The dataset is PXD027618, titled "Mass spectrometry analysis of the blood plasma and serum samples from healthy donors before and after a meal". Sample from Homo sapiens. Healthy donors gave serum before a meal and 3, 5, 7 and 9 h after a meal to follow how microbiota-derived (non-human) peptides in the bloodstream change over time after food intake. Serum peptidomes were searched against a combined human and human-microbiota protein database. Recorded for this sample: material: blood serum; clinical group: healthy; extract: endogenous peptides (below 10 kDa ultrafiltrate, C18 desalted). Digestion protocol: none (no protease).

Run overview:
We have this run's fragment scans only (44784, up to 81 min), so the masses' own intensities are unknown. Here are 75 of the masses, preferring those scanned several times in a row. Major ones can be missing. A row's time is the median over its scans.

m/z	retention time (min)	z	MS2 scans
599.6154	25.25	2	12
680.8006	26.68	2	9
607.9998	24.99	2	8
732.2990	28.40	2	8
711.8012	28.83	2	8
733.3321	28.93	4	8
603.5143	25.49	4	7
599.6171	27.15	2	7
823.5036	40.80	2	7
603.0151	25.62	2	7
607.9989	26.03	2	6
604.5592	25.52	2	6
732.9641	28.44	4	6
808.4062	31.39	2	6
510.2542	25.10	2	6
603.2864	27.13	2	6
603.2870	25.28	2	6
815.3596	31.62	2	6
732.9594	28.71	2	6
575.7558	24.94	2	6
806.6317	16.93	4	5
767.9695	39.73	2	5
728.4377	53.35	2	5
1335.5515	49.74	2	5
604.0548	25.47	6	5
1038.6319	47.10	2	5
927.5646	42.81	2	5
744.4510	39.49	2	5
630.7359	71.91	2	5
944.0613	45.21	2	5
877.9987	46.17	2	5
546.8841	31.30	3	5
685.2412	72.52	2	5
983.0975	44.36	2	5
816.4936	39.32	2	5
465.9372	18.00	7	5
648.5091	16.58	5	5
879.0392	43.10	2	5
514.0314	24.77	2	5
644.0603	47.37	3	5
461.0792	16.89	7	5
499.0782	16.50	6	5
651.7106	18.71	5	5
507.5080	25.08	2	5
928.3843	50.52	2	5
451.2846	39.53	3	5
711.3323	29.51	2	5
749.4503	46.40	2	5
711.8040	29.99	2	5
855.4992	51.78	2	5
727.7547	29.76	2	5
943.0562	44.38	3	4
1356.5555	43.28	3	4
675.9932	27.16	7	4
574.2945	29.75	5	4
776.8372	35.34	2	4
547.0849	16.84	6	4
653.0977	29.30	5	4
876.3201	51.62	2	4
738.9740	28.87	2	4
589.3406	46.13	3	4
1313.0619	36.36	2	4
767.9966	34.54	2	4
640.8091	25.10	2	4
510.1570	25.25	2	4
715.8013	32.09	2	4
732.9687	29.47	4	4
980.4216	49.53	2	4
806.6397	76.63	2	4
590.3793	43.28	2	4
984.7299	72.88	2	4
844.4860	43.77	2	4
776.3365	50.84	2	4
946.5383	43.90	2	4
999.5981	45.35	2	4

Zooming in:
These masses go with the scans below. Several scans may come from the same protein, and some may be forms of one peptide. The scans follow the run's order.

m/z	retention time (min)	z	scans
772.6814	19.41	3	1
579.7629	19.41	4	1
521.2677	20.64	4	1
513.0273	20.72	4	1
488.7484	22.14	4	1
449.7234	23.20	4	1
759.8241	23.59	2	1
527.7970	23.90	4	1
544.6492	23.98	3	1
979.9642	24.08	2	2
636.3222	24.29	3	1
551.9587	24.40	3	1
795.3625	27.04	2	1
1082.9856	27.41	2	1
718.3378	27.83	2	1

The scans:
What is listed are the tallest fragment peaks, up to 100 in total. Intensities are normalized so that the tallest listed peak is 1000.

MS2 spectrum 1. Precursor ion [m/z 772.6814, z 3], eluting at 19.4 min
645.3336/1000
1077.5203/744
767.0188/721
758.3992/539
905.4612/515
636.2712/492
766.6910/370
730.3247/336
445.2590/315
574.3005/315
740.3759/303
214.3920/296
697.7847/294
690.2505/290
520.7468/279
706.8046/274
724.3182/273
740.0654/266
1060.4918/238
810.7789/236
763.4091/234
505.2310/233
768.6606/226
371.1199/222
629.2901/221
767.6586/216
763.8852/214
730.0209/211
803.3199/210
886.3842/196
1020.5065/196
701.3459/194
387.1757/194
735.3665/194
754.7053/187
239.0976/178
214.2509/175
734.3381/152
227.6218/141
Marked peaks: 505.2310: y4, 636.2712: y5, 387.1757: y6 2+, 1060.4918: y9, 701.3459: b6, 520.7468: b9 2+, 706.8046: b13-H2O 2+, 766.6910: parent-H2O 3+, 767.0188: parent-NH3 3+
Top hit: SQRDLTHSDSESSLHMSDRQ
How sure: 90%

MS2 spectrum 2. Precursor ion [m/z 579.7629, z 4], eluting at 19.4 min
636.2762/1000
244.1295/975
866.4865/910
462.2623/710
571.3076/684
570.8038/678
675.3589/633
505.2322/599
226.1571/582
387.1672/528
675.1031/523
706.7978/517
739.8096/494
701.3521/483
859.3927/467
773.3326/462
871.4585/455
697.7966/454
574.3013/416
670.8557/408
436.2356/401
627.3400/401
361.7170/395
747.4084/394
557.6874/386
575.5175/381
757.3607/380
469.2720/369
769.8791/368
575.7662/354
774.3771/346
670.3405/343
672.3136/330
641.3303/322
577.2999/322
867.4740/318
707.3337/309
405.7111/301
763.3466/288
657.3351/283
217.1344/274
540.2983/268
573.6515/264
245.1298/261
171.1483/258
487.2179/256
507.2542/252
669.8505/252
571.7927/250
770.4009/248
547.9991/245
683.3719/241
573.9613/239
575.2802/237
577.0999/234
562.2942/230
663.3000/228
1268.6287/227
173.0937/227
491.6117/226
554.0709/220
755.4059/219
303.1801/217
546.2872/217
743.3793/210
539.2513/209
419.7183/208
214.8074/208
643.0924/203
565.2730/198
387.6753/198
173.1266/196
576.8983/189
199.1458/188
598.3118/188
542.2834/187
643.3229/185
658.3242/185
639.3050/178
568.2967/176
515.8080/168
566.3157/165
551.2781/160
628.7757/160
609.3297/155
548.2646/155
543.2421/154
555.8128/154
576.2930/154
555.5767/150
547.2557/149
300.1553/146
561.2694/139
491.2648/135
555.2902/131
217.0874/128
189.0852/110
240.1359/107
Same neutral mass as scan 1, at another charge and at about the same time. Shared peaks include scan 1's b6, y4, y5 and y6 2+.
Marked peaks: 303.1801: y2, 505.2322: y4, 636.2762: y5, 773.3326: y6, 387.1672: y6 2+, 739.8096: y13 2+, 487.2179: b4, 701.3521: b6, 419.7183: b7 2+, 628.7757: b11 2+, 663.3000: b12-H2O 2+, 706.7978: b13-H2O 2+, 763.3466: b14-H2O 2+
Top hit: SQRDLTHSDSESSLHMSDRQ
How sure: 90%

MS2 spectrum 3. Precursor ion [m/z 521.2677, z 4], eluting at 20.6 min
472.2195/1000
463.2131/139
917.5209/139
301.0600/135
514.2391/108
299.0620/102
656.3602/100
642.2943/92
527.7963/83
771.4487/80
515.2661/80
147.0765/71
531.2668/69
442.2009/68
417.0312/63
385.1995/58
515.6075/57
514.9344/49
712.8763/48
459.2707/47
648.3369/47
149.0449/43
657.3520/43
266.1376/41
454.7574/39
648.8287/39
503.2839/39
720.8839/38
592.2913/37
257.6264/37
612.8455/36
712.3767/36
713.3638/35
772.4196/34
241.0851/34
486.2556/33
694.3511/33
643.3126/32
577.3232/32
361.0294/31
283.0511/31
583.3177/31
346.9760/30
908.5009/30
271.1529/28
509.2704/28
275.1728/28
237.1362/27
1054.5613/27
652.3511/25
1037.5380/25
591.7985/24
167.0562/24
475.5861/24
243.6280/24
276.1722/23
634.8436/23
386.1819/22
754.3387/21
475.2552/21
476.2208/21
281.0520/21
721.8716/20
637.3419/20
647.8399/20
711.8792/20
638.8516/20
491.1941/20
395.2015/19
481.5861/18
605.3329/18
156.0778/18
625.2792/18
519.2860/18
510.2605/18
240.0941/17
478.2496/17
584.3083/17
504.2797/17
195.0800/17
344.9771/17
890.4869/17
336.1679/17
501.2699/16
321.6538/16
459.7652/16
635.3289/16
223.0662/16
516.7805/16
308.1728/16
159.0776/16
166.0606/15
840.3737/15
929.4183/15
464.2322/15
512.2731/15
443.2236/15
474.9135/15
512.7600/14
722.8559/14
Marked peaks: 147.0765: y1, 275.1728: y2, 917.5209: y7, 459.2707: y7 2+, 1054.5613: y8, 527.7963: y8 2+, 577.3232: y9 2+, 612.8455: y10 2+, 656.3602: y11 2+, 720.8839: y12 2+, 271.1529: b2, 385.1995: b3, 514.2391: b4, 257.6264: b4 2+, 642.2943: b5, 321.6538: b5 2+, 929.4183: b8, 1037.5380: y8-NH3, 519.2860: y8-NH3 2+, 647.8399: y11-NH3 2+, 711.8792: y12-H2O 2+, 712.3767: y12-NH3 2+, 625.2792: b5-NH3, 840.3737: b7-H2O, 308.1728: internal-AVH, 712.8763: y12-NH3 2+ iso1
Top hit: NRNEQESAVHPREIFKQ
How sure: 99%

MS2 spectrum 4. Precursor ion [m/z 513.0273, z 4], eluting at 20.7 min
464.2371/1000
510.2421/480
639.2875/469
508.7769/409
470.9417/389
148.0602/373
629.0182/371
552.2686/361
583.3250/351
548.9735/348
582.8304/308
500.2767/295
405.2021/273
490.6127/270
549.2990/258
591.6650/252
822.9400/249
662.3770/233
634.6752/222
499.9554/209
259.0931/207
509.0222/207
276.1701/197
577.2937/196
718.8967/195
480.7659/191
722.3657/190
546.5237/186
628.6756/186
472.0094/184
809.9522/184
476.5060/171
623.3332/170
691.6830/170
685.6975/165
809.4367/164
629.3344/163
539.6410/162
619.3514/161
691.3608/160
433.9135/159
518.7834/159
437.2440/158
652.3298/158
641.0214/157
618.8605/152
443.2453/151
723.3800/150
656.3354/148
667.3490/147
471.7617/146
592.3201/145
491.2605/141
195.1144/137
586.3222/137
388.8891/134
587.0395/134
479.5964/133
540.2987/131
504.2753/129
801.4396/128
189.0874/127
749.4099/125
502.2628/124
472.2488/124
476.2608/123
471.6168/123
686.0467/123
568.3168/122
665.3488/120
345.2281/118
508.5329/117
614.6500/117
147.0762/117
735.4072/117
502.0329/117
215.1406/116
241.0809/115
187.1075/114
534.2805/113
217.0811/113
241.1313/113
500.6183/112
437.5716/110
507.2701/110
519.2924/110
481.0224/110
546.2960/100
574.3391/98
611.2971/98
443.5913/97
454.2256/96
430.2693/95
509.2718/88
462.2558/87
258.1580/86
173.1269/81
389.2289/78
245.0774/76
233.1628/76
Marked peaks: 148.0602: y1, 405.2021: y3, 552.2686: y4, 665.3488: y5, 722.3657: y6, 507.2701: y8 2+, 470.9417: y11 3+, 258.1580: b2, 510.2421: b4, 639.2875: b5, 518.7834: b8 2+, 582.8304: b9 2+, 388.8891: b9 3+, 443.2453: b10 3+, 462.2558: b11 3+, 749.4099: b12 2+, 499.9554: b12 3+, 822.9400: b13 2+, 548.9735: b13 3+, 591.6650: b14 3+, 634.6752: b15 3+, 259.0931: y2-H2O, 241.1313: b2-NH3, 508.5329: parent-H2O 4+, 508.7769: parent-NH3 4+
Top hit: TRHDEIRKKYGLFKEE
How sure: 99%

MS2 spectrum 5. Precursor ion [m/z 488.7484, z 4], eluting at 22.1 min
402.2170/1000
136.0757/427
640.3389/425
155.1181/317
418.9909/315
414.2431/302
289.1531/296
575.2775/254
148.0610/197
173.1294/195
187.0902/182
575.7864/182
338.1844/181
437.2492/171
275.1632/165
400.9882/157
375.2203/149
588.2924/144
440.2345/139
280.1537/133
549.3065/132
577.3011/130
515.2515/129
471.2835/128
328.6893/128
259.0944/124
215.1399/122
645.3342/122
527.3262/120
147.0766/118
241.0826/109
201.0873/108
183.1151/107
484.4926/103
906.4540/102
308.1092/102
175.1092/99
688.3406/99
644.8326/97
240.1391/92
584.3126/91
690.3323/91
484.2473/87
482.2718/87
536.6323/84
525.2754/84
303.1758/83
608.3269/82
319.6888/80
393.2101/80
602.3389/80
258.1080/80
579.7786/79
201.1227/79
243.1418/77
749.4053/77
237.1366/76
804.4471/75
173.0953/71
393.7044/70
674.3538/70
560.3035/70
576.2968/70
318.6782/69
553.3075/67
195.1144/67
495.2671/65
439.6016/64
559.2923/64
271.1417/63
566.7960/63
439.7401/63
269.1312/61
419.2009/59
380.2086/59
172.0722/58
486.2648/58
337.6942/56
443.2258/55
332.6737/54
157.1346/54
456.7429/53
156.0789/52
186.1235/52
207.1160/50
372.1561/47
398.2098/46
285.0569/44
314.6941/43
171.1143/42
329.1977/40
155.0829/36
Marked peaks: 148.0610: y1, 690.3323: y5, 402.2170: y6 2+, 644.8326: y10 2+, 688.3406: y11 2+, 414.2431: b3, 577.3011: b4, 289.1531: b4 2+, 332.6737: b5 2+, 906.4540: b7, 575.2775: b9 2+, 559.2923: b13 3+, 259.0944: y2-H2O, 393.2101: y6-H2O 2+, 393.7044: y6-NH3 2+, 515.2515: y8-NH3 2+, 579.7786: y9-NH3 2+, 280.1537: b4-H2O 2+, 380.2086: b6-H2O 2+, 484.2473: parent-H2O 4+, 484.4926: parent-NH3 4+, 527.3262: internal-IREK, 136.0757: Y immonium, 645.3342: y10 2+ iso1
Top hit: REKYSLEQDIREKEE
How sure: 99%

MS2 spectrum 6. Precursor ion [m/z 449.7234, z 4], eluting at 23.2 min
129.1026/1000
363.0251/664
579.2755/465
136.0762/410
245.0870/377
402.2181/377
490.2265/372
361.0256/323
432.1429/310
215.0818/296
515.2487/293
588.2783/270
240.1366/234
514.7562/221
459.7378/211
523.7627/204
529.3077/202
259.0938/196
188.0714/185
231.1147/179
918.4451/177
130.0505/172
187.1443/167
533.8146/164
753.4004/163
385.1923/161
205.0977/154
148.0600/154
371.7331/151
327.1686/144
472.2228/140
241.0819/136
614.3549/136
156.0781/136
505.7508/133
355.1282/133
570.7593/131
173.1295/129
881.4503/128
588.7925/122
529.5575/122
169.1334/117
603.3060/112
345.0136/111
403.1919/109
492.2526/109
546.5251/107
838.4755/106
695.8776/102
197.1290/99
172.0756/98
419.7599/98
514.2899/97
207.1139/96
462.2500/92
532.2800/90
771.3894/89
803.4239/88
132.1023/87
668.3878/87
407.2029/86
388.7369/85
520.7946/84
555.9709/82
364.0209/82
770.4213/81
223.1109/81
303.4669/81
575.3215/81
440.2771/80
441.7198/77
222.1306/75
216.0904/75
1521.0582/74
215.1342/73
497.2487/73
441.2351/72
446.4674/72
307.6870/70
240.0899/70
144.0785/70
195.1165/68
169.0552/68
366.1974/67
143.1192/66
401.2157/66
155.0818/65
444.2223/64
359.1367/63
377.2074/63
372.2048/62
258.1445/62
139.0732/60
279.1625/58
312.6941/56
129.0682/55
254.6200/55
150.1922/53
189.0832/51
Compared with scan 5, the neutral mass is about 156.10 Da lighter. The peaks in common include scan 5's y1 and y6 2+. Shifted by that mass, divided by the ion's charge: that scan's b3 to 258.1445 (b2 here), b5 2+ to 254.6200 (b4 2+ here).
Marked peaks: 148.0600: y1, 803.4239: y6, 402.2181: y6 2+, 918.4451: y7, 459.7378: y7 2+, 523.7627: y8 2+, 588.2783: y9 2+, 258.1445: b2, 254.6200: b4 2+, 130.0505: y1-H2O, 259.0938: y2-H2O, 514.7562: y8-H2O 2+, 515.2487: y8-NH3 2+, 579.2755: y9-H2O 2+, 240.1366: b2-H2O, 403.1919: b3-H2O, 490.2265: b4-H2O, 603.3060: b5-H2O, 136.0762: Y immonium
Top hit: EKYSLEQDIREKEE
How sure: 99%

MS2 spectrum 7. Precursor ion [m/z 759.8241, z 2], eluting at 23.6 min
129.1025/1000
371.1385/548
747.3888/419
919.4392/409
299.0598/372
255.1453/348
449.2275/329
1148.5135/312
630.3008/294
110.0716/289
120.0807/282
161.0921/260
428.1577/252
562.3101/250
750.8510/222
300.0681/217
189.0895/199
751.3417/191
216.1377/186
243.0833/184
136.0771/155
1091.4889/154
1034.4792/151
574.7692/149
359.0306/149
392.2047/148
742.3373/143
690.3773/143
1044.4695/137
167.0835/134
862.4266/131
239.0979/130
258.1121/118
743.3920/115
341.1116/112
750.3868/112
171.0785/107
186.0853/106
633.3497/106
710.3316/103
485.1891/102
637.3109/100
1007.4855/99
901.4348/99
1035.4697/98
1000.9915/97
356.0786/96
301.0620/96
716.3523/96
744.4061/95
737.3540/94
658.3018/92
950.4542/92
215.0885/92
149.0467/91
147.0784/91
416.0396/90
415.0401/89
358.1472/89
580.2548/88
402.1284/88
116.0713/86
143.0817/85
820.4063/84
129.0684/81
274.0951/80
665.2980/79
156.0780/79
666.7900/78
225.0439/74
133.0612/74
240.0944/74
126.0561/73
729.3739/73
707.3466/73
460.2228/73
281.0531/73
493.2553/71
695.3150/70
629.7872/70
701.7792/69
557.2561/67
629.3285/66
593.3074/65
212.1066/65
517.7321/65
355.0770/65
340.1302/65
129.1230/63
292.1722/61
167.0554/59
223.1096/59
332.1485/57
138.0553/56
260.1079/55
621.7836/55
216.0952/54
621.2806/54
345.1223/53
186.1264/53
Marked peaks: 255.1453: y2, 392.2047: y3, 449.2275: y4, 562.3101: y5, 633.3497: y6, 690.3773: y7, 747.3888: y8, 862.4266: y9, 919.4392: y10, 460.2228: y10 2+, 1034.4792: y11, 517.7321: y11 2+, 1091.4889: y12, 1148.5135: y13, 243.0833: b2, 371.1385: b3, 428.1577: b4, 485.1891: b5, 901.4348: y10-H2O, 629.7872: y14-H2O 2+, 695.3150: y15-H2O 2+, 215.0885: a2, 332.1485: internal-GHH, 110.0716: H immonium
Top hit: [Gln->pyro-Glu]-QMQGGDGDGGALGHHV
How sure: 99%

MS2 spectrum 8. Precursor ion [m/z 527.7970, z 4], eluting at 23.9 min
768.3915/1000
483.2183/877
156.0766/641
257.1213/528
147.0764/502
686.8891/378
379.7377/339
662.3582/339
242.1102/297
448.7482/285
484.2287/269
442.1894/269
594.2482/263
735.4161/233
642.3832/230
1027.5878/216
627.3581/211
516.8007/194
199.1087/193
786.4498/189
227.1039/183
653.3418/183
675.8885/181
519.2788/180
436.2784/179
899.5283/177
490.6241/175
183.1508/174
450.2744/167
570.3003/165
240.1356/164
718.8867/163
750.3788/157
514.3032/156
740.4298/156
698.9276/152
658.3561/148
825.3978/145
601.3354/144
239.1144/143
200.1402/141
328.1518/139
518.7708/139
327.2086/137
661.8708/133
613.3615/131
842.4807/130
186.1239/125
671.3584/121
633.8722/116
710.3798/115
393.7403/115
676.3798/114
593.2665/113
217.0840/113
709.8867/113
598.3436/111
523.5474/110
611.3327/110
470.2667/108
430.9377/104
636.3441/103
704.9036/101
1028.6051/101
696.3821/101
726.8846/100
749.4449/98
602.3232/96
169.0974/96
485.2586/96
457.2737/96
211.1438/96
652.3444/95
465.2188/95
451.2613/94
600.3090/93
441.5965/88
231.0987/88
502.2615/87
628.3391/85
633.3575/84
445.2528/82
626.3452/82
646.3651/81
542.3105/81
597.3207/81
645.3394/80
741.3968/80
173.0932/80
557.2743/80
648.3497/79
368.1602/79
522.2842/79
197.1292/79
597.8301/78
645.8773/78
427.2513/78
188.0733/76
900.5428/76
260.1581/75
Marked peaks: 156.0766: y1, 257.1213: y2, 483.2183: y4, 242.1102: y4 2+, 825.3978: y7, 186.1239: b2, 786.4498: b7, 393.7403: b7 2+, 899.5283: b8, 450.2744: b8 2+, 1027.5878: b9, 514.3032: b9 2+, 642.3832: b11 2+, 698.9276: b12 2+, 749.4449: b13 2+, 239.1144: y2-H2O, 368.1602: y3-H2O, 593.2665: y5-H2O, 594.2482: y5-NH3, 653.3418: y11-NH3 2+, 726.8846: y12-NH3 2+, 169.0974: b2-NH3, 633.8722: b11-NH3 2+, 740.4298: b13-H2O 2+, 523.5474: parent-NH3 4+
Top hit: GKLRSPFLQKQLTQPETH
How sure: 99%

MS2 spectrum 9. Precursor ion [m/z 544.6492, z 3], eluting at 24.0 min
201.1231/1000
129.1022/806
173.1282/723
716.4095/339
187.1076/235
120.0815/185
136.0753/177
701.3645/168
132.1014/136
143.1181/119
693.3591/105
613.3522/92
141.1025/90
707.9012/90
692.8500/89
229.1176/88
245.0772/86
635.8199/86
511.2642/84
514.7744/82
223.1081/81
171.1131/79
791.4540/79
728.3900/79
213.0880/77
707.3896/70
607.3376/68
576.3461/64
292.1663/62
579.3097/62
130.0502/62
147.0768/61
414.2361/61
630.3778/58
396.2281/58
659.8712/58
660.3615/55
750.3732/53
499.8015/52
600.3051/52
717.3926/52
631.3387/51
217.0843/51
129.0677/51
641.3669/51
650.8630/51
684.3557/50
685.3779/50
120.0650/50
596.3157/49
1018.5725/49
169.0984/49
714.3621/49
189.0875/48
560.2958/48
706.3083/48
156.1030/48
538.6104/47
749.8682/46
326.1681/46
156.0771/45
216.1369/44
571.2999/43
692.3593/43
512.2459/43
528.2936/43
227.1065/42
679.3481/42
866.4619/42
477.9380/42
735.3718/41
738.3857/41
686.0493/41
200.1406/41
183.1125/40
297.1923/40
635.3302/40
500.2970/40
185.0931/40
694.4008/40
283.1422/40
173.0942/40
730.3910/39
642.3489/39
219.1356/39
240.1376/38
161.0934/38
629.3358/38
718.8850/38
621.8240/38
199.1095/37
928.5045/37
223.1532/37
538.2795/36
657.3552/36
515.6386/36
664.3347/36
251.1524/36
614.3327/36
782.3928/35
Marked peaks: 132.1014: y1, 219.1356: y2, 791.4540: y7, 396.2281: y7 2+, 1018.5725: y9, 630.3778: y11 2+, 716.4095: y13 2+, 477.9380: y13 3+, 515.6386: y14 3+, 201.1231: b2, 728.3900: b7, 928.5045: b9, 707.3896: b13 2+, 707.9012: y13-NH3 2+, 183.1125: b2-H2O, 240.1376: b3-H2O, 173.1282: a2
Top hit: SLGDKINLSQKKTSI
How sure: 99%

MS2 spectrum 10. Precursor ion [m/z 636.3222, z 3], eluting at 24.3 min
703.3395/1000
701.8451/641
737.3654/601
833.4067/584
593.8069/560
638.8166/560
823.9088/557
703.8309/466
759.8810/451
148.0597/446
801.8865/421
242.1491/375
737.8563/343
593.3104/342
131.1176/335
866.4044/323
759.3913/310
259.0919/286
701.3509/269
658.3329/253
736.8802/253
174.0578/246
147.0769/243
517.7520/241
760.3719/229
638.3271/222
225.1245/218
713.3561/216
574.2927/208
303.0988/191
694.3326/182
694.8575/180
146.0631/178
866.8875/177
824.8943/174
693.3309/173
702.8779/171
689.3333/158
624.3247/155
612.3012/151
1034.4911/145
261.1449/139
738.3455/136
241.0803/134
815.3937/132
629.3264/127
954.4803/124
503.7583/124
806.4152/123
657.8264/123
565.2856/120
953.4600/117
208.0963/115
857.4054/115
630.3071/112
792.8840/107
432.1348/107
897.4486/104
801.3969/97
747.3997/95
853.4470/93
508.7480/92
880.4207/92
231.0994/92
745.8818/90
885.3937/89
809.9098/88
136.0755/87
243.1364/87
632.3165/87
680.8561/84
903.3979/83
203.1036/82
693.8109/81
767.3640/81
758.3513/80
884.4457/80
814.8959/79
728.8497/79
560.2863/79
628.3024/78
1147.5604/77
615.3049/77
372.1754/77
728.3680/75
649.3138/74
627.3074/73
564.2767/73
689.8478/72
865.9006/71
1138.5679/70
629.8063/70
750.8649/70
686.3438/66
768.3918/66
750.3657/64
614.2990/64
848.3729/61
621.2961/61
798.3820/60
Marked peaks: 148.0597: y1, 261.1449: y2, 632.3165: y5, 953.4600: y8, 833.4067: y14 2+, 897.4486: y15 2+, 242.1491: b2, 853.4470: b7, 1138.5679: b10, 638.3271: b11 2+, 694.8575: b12 2+, 759.3913: b13 2+, 823.9088: b14 2+, 243.1364: y2-H2O, 372.1754: y3-H2O, 614.2990: y5-H2O, 824.8943: y14-NH3 2+, 225.1245: b2-NH3, 629.3264: b11-H2O 2+, 629.8063: b11-NH3 2+, 686.3438: b12-NH3 2+, 750.8649: b13-NH3 2+, 814.8959: b14-H2O 2+, 815.3937: b14-NH3 2+, 630.3071: parent-H2O 3+, 564.2767: internal-PSHLE, 713.3561: internal-PRTQET
Top hit: IQPRTQETPSHLEELE
How sure: 99%

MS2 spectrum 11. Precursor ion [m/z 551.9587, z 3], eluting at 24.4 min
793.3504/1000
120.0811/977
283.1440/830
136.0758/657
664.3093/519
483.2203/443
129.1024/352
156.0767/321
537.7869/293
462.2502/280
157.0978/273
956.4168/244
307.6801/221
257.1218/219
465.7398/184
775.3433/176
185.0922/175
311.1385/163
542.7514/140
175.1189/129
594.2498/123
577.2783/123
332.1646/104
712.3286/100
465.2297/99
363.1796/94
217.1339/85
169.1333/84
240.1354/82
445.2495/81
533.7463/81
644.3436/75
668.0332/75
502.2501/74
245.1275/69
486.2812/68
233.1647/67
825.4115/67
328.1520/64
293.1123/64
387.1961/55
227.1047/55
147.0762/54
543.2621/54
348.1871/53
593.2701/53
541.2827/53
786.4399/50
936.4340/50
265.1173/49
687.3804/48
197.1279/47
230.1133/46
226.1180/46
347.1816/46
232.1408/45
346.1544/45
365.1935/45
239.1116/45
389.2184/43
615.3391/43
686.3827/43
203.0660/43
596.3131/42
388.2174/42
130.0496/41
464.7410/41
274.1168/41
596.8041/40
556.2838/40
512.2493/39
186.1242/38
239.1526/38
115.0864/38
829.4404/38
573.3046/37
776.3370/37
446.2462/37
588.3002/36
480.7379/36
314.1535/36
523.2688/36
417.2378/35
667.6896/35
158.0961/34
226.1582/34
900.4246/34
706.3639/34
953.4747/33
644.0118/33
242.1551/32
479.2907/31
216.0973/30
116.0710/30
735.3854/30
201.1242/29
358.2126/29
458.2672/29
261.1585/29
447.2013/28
Compared with scan 8, the neutral mass is about 454.30 Da lighter. Shared peaks include that scan's y1, y2, y4 and y7.
Marked peaks: 156.0767: y1, 257.1218: y2, 483.2203: y4, 712.3286: y6, 825.4115: y7, 953.4747: y8, 541.2827: y9 2+, 735.3854: y12 2+, 185.0922: b2, 332.1646: b3, 445.2495: b4, 573.3046: b5, 829.4404: b7, 239.1116: y2-H2O, 593.2701: y5-H2O, 594.2498: y5-NH3, 936.4340: y8-NH3, 596.3131: y10-H2O 2+, 596.8041: y10-NH3 2+, 314.1535: b3-H2O, 556.2838: b5-NH3, 157.0978: a2, 328.1520: internal-PET, 358.2126: internal-PFL, 389.2184: internal-FLQ, 120.0811: F immonium
Top hit: SPFLQKQLTQPETH
How sure: 99%

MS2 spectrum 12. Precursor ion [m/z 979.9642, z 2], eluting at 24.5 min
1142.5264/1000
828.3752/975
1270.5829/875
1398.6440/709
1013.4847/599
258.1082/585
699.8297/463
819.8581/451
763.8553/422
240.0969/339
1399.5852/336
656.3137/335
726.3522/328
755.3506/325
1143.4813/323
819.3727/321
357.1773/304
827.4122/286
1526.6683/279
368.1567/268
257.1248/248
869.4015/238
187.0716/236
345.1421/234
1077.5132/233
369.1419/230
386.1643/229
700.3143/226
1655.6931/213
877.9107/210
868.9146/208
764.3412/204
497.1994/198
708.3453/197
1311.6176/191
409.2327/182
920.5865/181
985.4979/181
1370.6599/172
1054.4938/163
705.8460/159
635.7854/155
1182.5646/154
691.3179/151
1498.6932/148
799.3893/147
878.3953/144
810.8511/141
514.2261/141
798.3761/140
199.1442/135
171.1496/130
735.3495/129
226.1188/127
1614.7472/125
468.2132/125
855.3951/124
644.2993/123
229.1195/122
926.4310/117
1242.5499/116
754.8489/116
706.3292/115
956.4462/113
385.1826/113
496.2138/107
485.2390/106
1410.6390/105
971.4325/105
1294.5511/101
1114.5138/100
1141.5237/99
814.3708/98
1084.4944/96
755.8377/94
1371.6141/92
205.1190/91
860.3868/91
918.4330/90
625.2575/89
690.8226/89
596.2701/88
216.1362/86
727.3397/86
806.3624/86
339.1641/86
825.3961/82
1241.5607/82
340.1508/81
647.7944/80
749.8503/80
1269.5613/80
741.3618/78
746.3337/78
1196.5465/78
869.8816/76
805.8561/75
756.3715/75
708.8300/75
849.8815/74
Marked peaks: 205.1190: y2, 187.0716: b2, 258.1082: b3, 345.1421: b4, 726.3522: b7, 827.4122: b8, 1013.4847: b9, 1142.5264: b10, 1270.5829: b11, 1398.6440: b12, 699.8297: b12 2+, 763.8553: b13 2+, 828.3752: b14 2+, 877.9107: b15 2+, 799.3893: y7-H2O, 1114.5138: y9-H2O, 240.0969: b3-H2O, 708.3453: b7-H2O, 690.8226: b12-H2O 2+, 691.3179: b12-NH3 2+, 754.8489: b13-H2O 2+, 755.3506: b13-NH3 2+, 819.3727: b14-H2O 2+, 819.8581: b14-NH3 2+, 868.9146: b15-H2O 2+, 869.4015: b15-NH3 2+, 918.4330: b16-H2O 2+, 171.1496: internal-VV-CO, 199.1442: internal-VV, 226.1188: internal-PQ, 229.1195: internal-EV, 257.1248: internal-QQ, 357.1773: internal-QEV, 385.1826: internal-QQQ, 485.2390: internal-QQEV, 514.2261: internal-EQQQ
Top hit: GEASPQRTWEQQQEVVS
How sure: 99%

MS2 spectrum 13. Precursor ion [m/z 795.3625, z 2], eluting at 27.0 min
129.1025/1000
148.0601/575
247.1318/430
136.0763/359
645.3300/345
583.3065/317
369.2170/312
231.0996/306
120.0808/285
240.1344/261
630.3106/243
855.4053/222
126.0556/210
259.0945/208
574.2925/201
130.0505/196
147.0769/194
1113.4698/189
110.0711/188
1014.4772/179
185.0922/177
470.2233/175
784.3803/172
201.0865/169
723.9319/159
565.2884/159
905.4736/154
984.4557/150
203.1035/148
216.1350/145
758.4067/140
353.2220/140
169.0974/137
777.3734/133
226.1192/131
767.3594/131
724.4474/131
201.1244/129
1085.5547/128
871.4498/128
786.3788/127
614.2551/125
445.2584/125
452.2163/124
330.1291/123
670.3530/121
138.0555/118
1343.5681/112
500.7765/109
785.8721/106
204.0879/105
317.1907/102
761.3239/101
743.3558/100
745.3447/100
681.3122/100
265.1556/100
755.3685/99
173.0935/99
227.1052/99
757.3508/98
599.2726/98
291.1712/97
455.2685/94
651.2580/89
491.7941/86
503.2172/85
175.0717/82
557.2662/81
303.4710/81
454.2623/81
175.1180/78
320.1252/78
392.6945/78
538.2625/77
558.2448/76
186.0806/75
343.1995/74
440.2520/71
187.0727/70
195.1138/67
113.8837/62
Marked peaks: 148.0601: y1, 247.1318: y2, 231.0996: b2, 470.2233: b5, 583.3065: b6, 670.3530: b7, 1014.4772: b10, 130.0505: y1-H2O, 558.2448: y5-H2O, 452.2163: b5-H2O, 565.2884: b6-H2O, 203.1035: a2, 240.1344: internal-PAA, 330.1291: internal-EAE, 343.1995: internal-AALS, 353.2220: internal-PAAL, 440.2520: internal-PAALS
Top hit: TEPAALSSQEAEEVE
How sure: 99%

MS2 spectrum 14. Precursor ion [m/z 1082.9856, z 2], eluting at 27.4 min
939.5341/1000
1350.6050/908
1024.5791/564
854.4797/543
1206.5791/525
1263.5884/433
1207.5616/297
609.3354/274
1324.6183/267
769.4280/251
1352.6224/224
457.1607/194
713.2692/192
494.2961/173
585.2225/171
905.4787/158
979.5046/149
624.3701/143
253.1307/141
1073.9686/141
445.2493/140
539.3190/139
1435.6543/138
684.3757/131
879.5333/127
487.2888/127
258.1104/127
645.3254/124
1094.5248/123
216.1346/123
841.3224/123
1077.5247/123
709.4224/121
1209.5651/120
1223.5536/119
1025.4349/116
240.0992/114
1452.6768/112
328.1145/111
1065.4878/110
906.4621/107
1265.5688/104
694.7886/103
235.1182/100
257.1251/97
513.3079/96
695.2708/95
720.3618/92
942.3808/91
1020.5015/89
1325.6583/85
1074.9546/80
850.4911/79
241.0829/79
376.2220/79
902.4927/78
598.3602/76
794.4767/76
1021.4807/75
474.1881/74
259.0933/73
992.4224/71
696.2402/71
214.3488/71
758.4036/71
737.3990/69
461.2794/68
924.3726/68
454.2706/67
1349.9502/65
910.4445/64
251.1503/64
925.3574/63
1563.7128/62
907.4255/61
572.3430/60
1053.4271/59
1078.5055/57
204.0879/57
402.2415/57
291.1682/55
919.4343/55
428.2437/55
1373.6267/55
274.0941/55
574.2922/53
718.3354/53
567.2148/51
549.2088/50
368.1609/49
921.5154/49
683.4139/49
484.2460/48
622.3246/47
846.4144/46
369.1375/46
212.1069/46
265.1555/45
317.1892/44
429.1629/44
Marked peaks: 253.1307: y2, 609.3354: y5, 737.3990: y6, 850.4911: y7, 979.5046: y8, 1324.6183: y11, 1452.6768: y12, 919.4343: y15 2+, 328.1145: b3, 457.1607: b4, 585.2225: b5, 713.2692: b6, 841.3224: b7, 942.3808: b8, 1025.4349: b17 2+, 235.1182: y2-H2O, 720.3618: y6-NH3, 1077.5247: y9-NH3, 1206.5791: y10-NH3, 1435.6543: y12-NH3, 718.3354: y12-NH3 2+, 1563.7128: y13-NH3, 910.4445: y15-H2O 2+, 567.2148: b5-H2O, 695.2708: b6-H2O, 696.2402: b6-NH3, 924.3726: b8-H2O, 925.3574: b8-NH3, 1053.4271: b9-H2O, 429.1629: a4, 1073.9686: parent-H2O 2+
Top hit: [Gln->pyro-Glu]-QSEEQQQTEDELQDKIHP
How sure: 99%

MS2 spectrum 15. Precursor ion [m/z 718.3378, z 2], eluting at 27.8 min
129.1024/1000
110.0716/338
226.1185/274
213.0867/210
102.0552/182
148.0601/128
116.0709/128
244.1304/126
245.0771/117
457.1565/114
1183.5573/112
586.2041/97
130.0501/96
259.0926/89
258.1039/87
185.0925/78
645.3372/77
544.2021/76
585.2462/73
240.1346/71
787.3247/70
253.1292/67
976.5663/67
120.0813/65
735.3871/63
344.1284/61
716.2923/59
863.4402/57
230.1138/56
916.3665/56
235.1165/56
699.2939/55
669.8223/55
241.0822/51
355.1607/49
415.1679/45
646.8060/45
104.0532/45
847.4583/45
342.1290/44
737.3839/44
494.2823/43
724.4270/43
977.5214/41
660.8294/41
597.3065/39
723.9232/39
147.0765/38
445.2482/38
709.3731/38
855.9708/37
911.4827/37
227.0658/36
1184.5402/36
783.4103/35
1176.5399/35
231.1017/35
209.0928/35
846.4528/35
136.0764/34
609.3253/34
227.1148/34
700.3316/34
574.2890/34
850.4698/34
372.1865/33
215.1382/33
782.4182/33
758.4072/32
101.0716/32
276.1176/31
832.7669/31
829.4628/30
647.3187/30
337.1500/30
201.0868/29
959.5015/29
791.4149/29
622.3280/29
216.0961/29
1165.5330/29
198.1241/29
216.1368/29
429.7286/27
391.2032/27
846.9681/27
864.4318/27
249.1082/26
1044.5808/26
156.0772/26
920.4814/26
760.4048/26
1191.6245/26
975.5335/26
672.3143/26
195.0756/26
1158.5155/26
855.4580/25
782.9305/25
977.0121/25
Relative to scan 14, the neutral mass is about 729.30 Da lighter. Shared peaks include that scan's y2, y5 and y6. Moved by the same mass: scan 14's b8 to 213.0867 (b2 here).
Marked peaks: 116.0709: y1, 253.1292: y2, 609.3253: y5, 737.3839: y6, 850.4698: y7, 213.0867: b2, 342.1290: b3, 457.1565: b4, 586.2041: b5, 699.2939: b6, 1183.5573: b10, 235.1165: y2-H2O, 195.0756: b2-H2O, 1165.5330: b10-H2O, 185.0925: a2, 372.1865: internal-QDK, 101.0716: Q immonium, 102.0552: E immonium, 110.0716: H immonium
Top hit: [Gln->pyro-Glu]-QTEDELQDKIHP
How sure: 90%

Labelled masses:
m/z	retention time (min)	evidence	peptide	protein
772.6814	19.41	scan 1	SQRDLTHSDSESSLHMSDRQ	STIM1
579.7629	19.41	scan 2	SQRDLTHSDSESSLHMSDRQ	STIM1
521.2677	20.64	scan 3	NRNEQESAVHPREIFKQ	DBNL
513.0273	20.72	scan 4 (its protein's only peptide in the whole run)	TRHDEIRKKYGLFKEE	PTTG1IP (rests on one peptide)
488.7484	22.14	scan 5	REKYSLEQDIREKEE	EPS15L1
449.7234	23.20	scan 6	EKYSLEQDIREKEE	EPS15L1
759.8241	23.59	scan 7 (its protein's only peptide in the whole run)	[Gln->pyro-Glu]-QMQGGDGDGGALGHHV	SEPTIN2 (rests on one peptide)
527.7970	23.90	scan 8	GKLRSPFLQKQLTQPETH	DBNL
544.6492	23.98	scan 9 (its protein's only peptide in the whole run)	SLGDKINLSQKKTSI	COPB1 (rests on one peptide)
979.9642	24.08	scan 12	GEASPQRTWEQQQEVVS	DBNL
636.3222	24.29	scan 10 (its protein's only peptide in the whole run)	IQPRTQETPSHLEELE	TC2N (rests on one peptide)
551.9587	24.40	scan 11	SPFLQKQLTQPETH	DBNL
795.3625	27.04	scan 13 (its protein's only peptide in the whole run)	TEPAALSSQEAEEVE	LAT (rests on one peptide)
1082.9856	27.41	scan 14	[Gln->pyro-Glu]-QSEEQQQTEDELQDKIHP	CSN2 of Bos taurus, a contaminant
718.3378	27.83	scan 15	[Gln->pyro-Glu]-QTEDELQDKIHP	CSN2 of Bos taurus, a contaminant

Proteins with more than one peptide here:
- Scans 3, 8, 11 and 12: 4 peptides of Drebrin-like protein (DBNL, Q9UJU6). These scans cover residues 229-245, 247-263 and 279-296 of its 430 residues.
- Scans 5 and 6: 2 peptides of Epidermal growth factor receptor substrate 15-like 1 (EPS15L1, Q9UBC2). These scans cover residues 398-412 of its 864 residues.
- Scans 14 and 15: 2 peptides of Beta-casein (CSN2, P02666, Bos taurus), a common contaminant. These scans cover residues 49-66 of its 224 residues.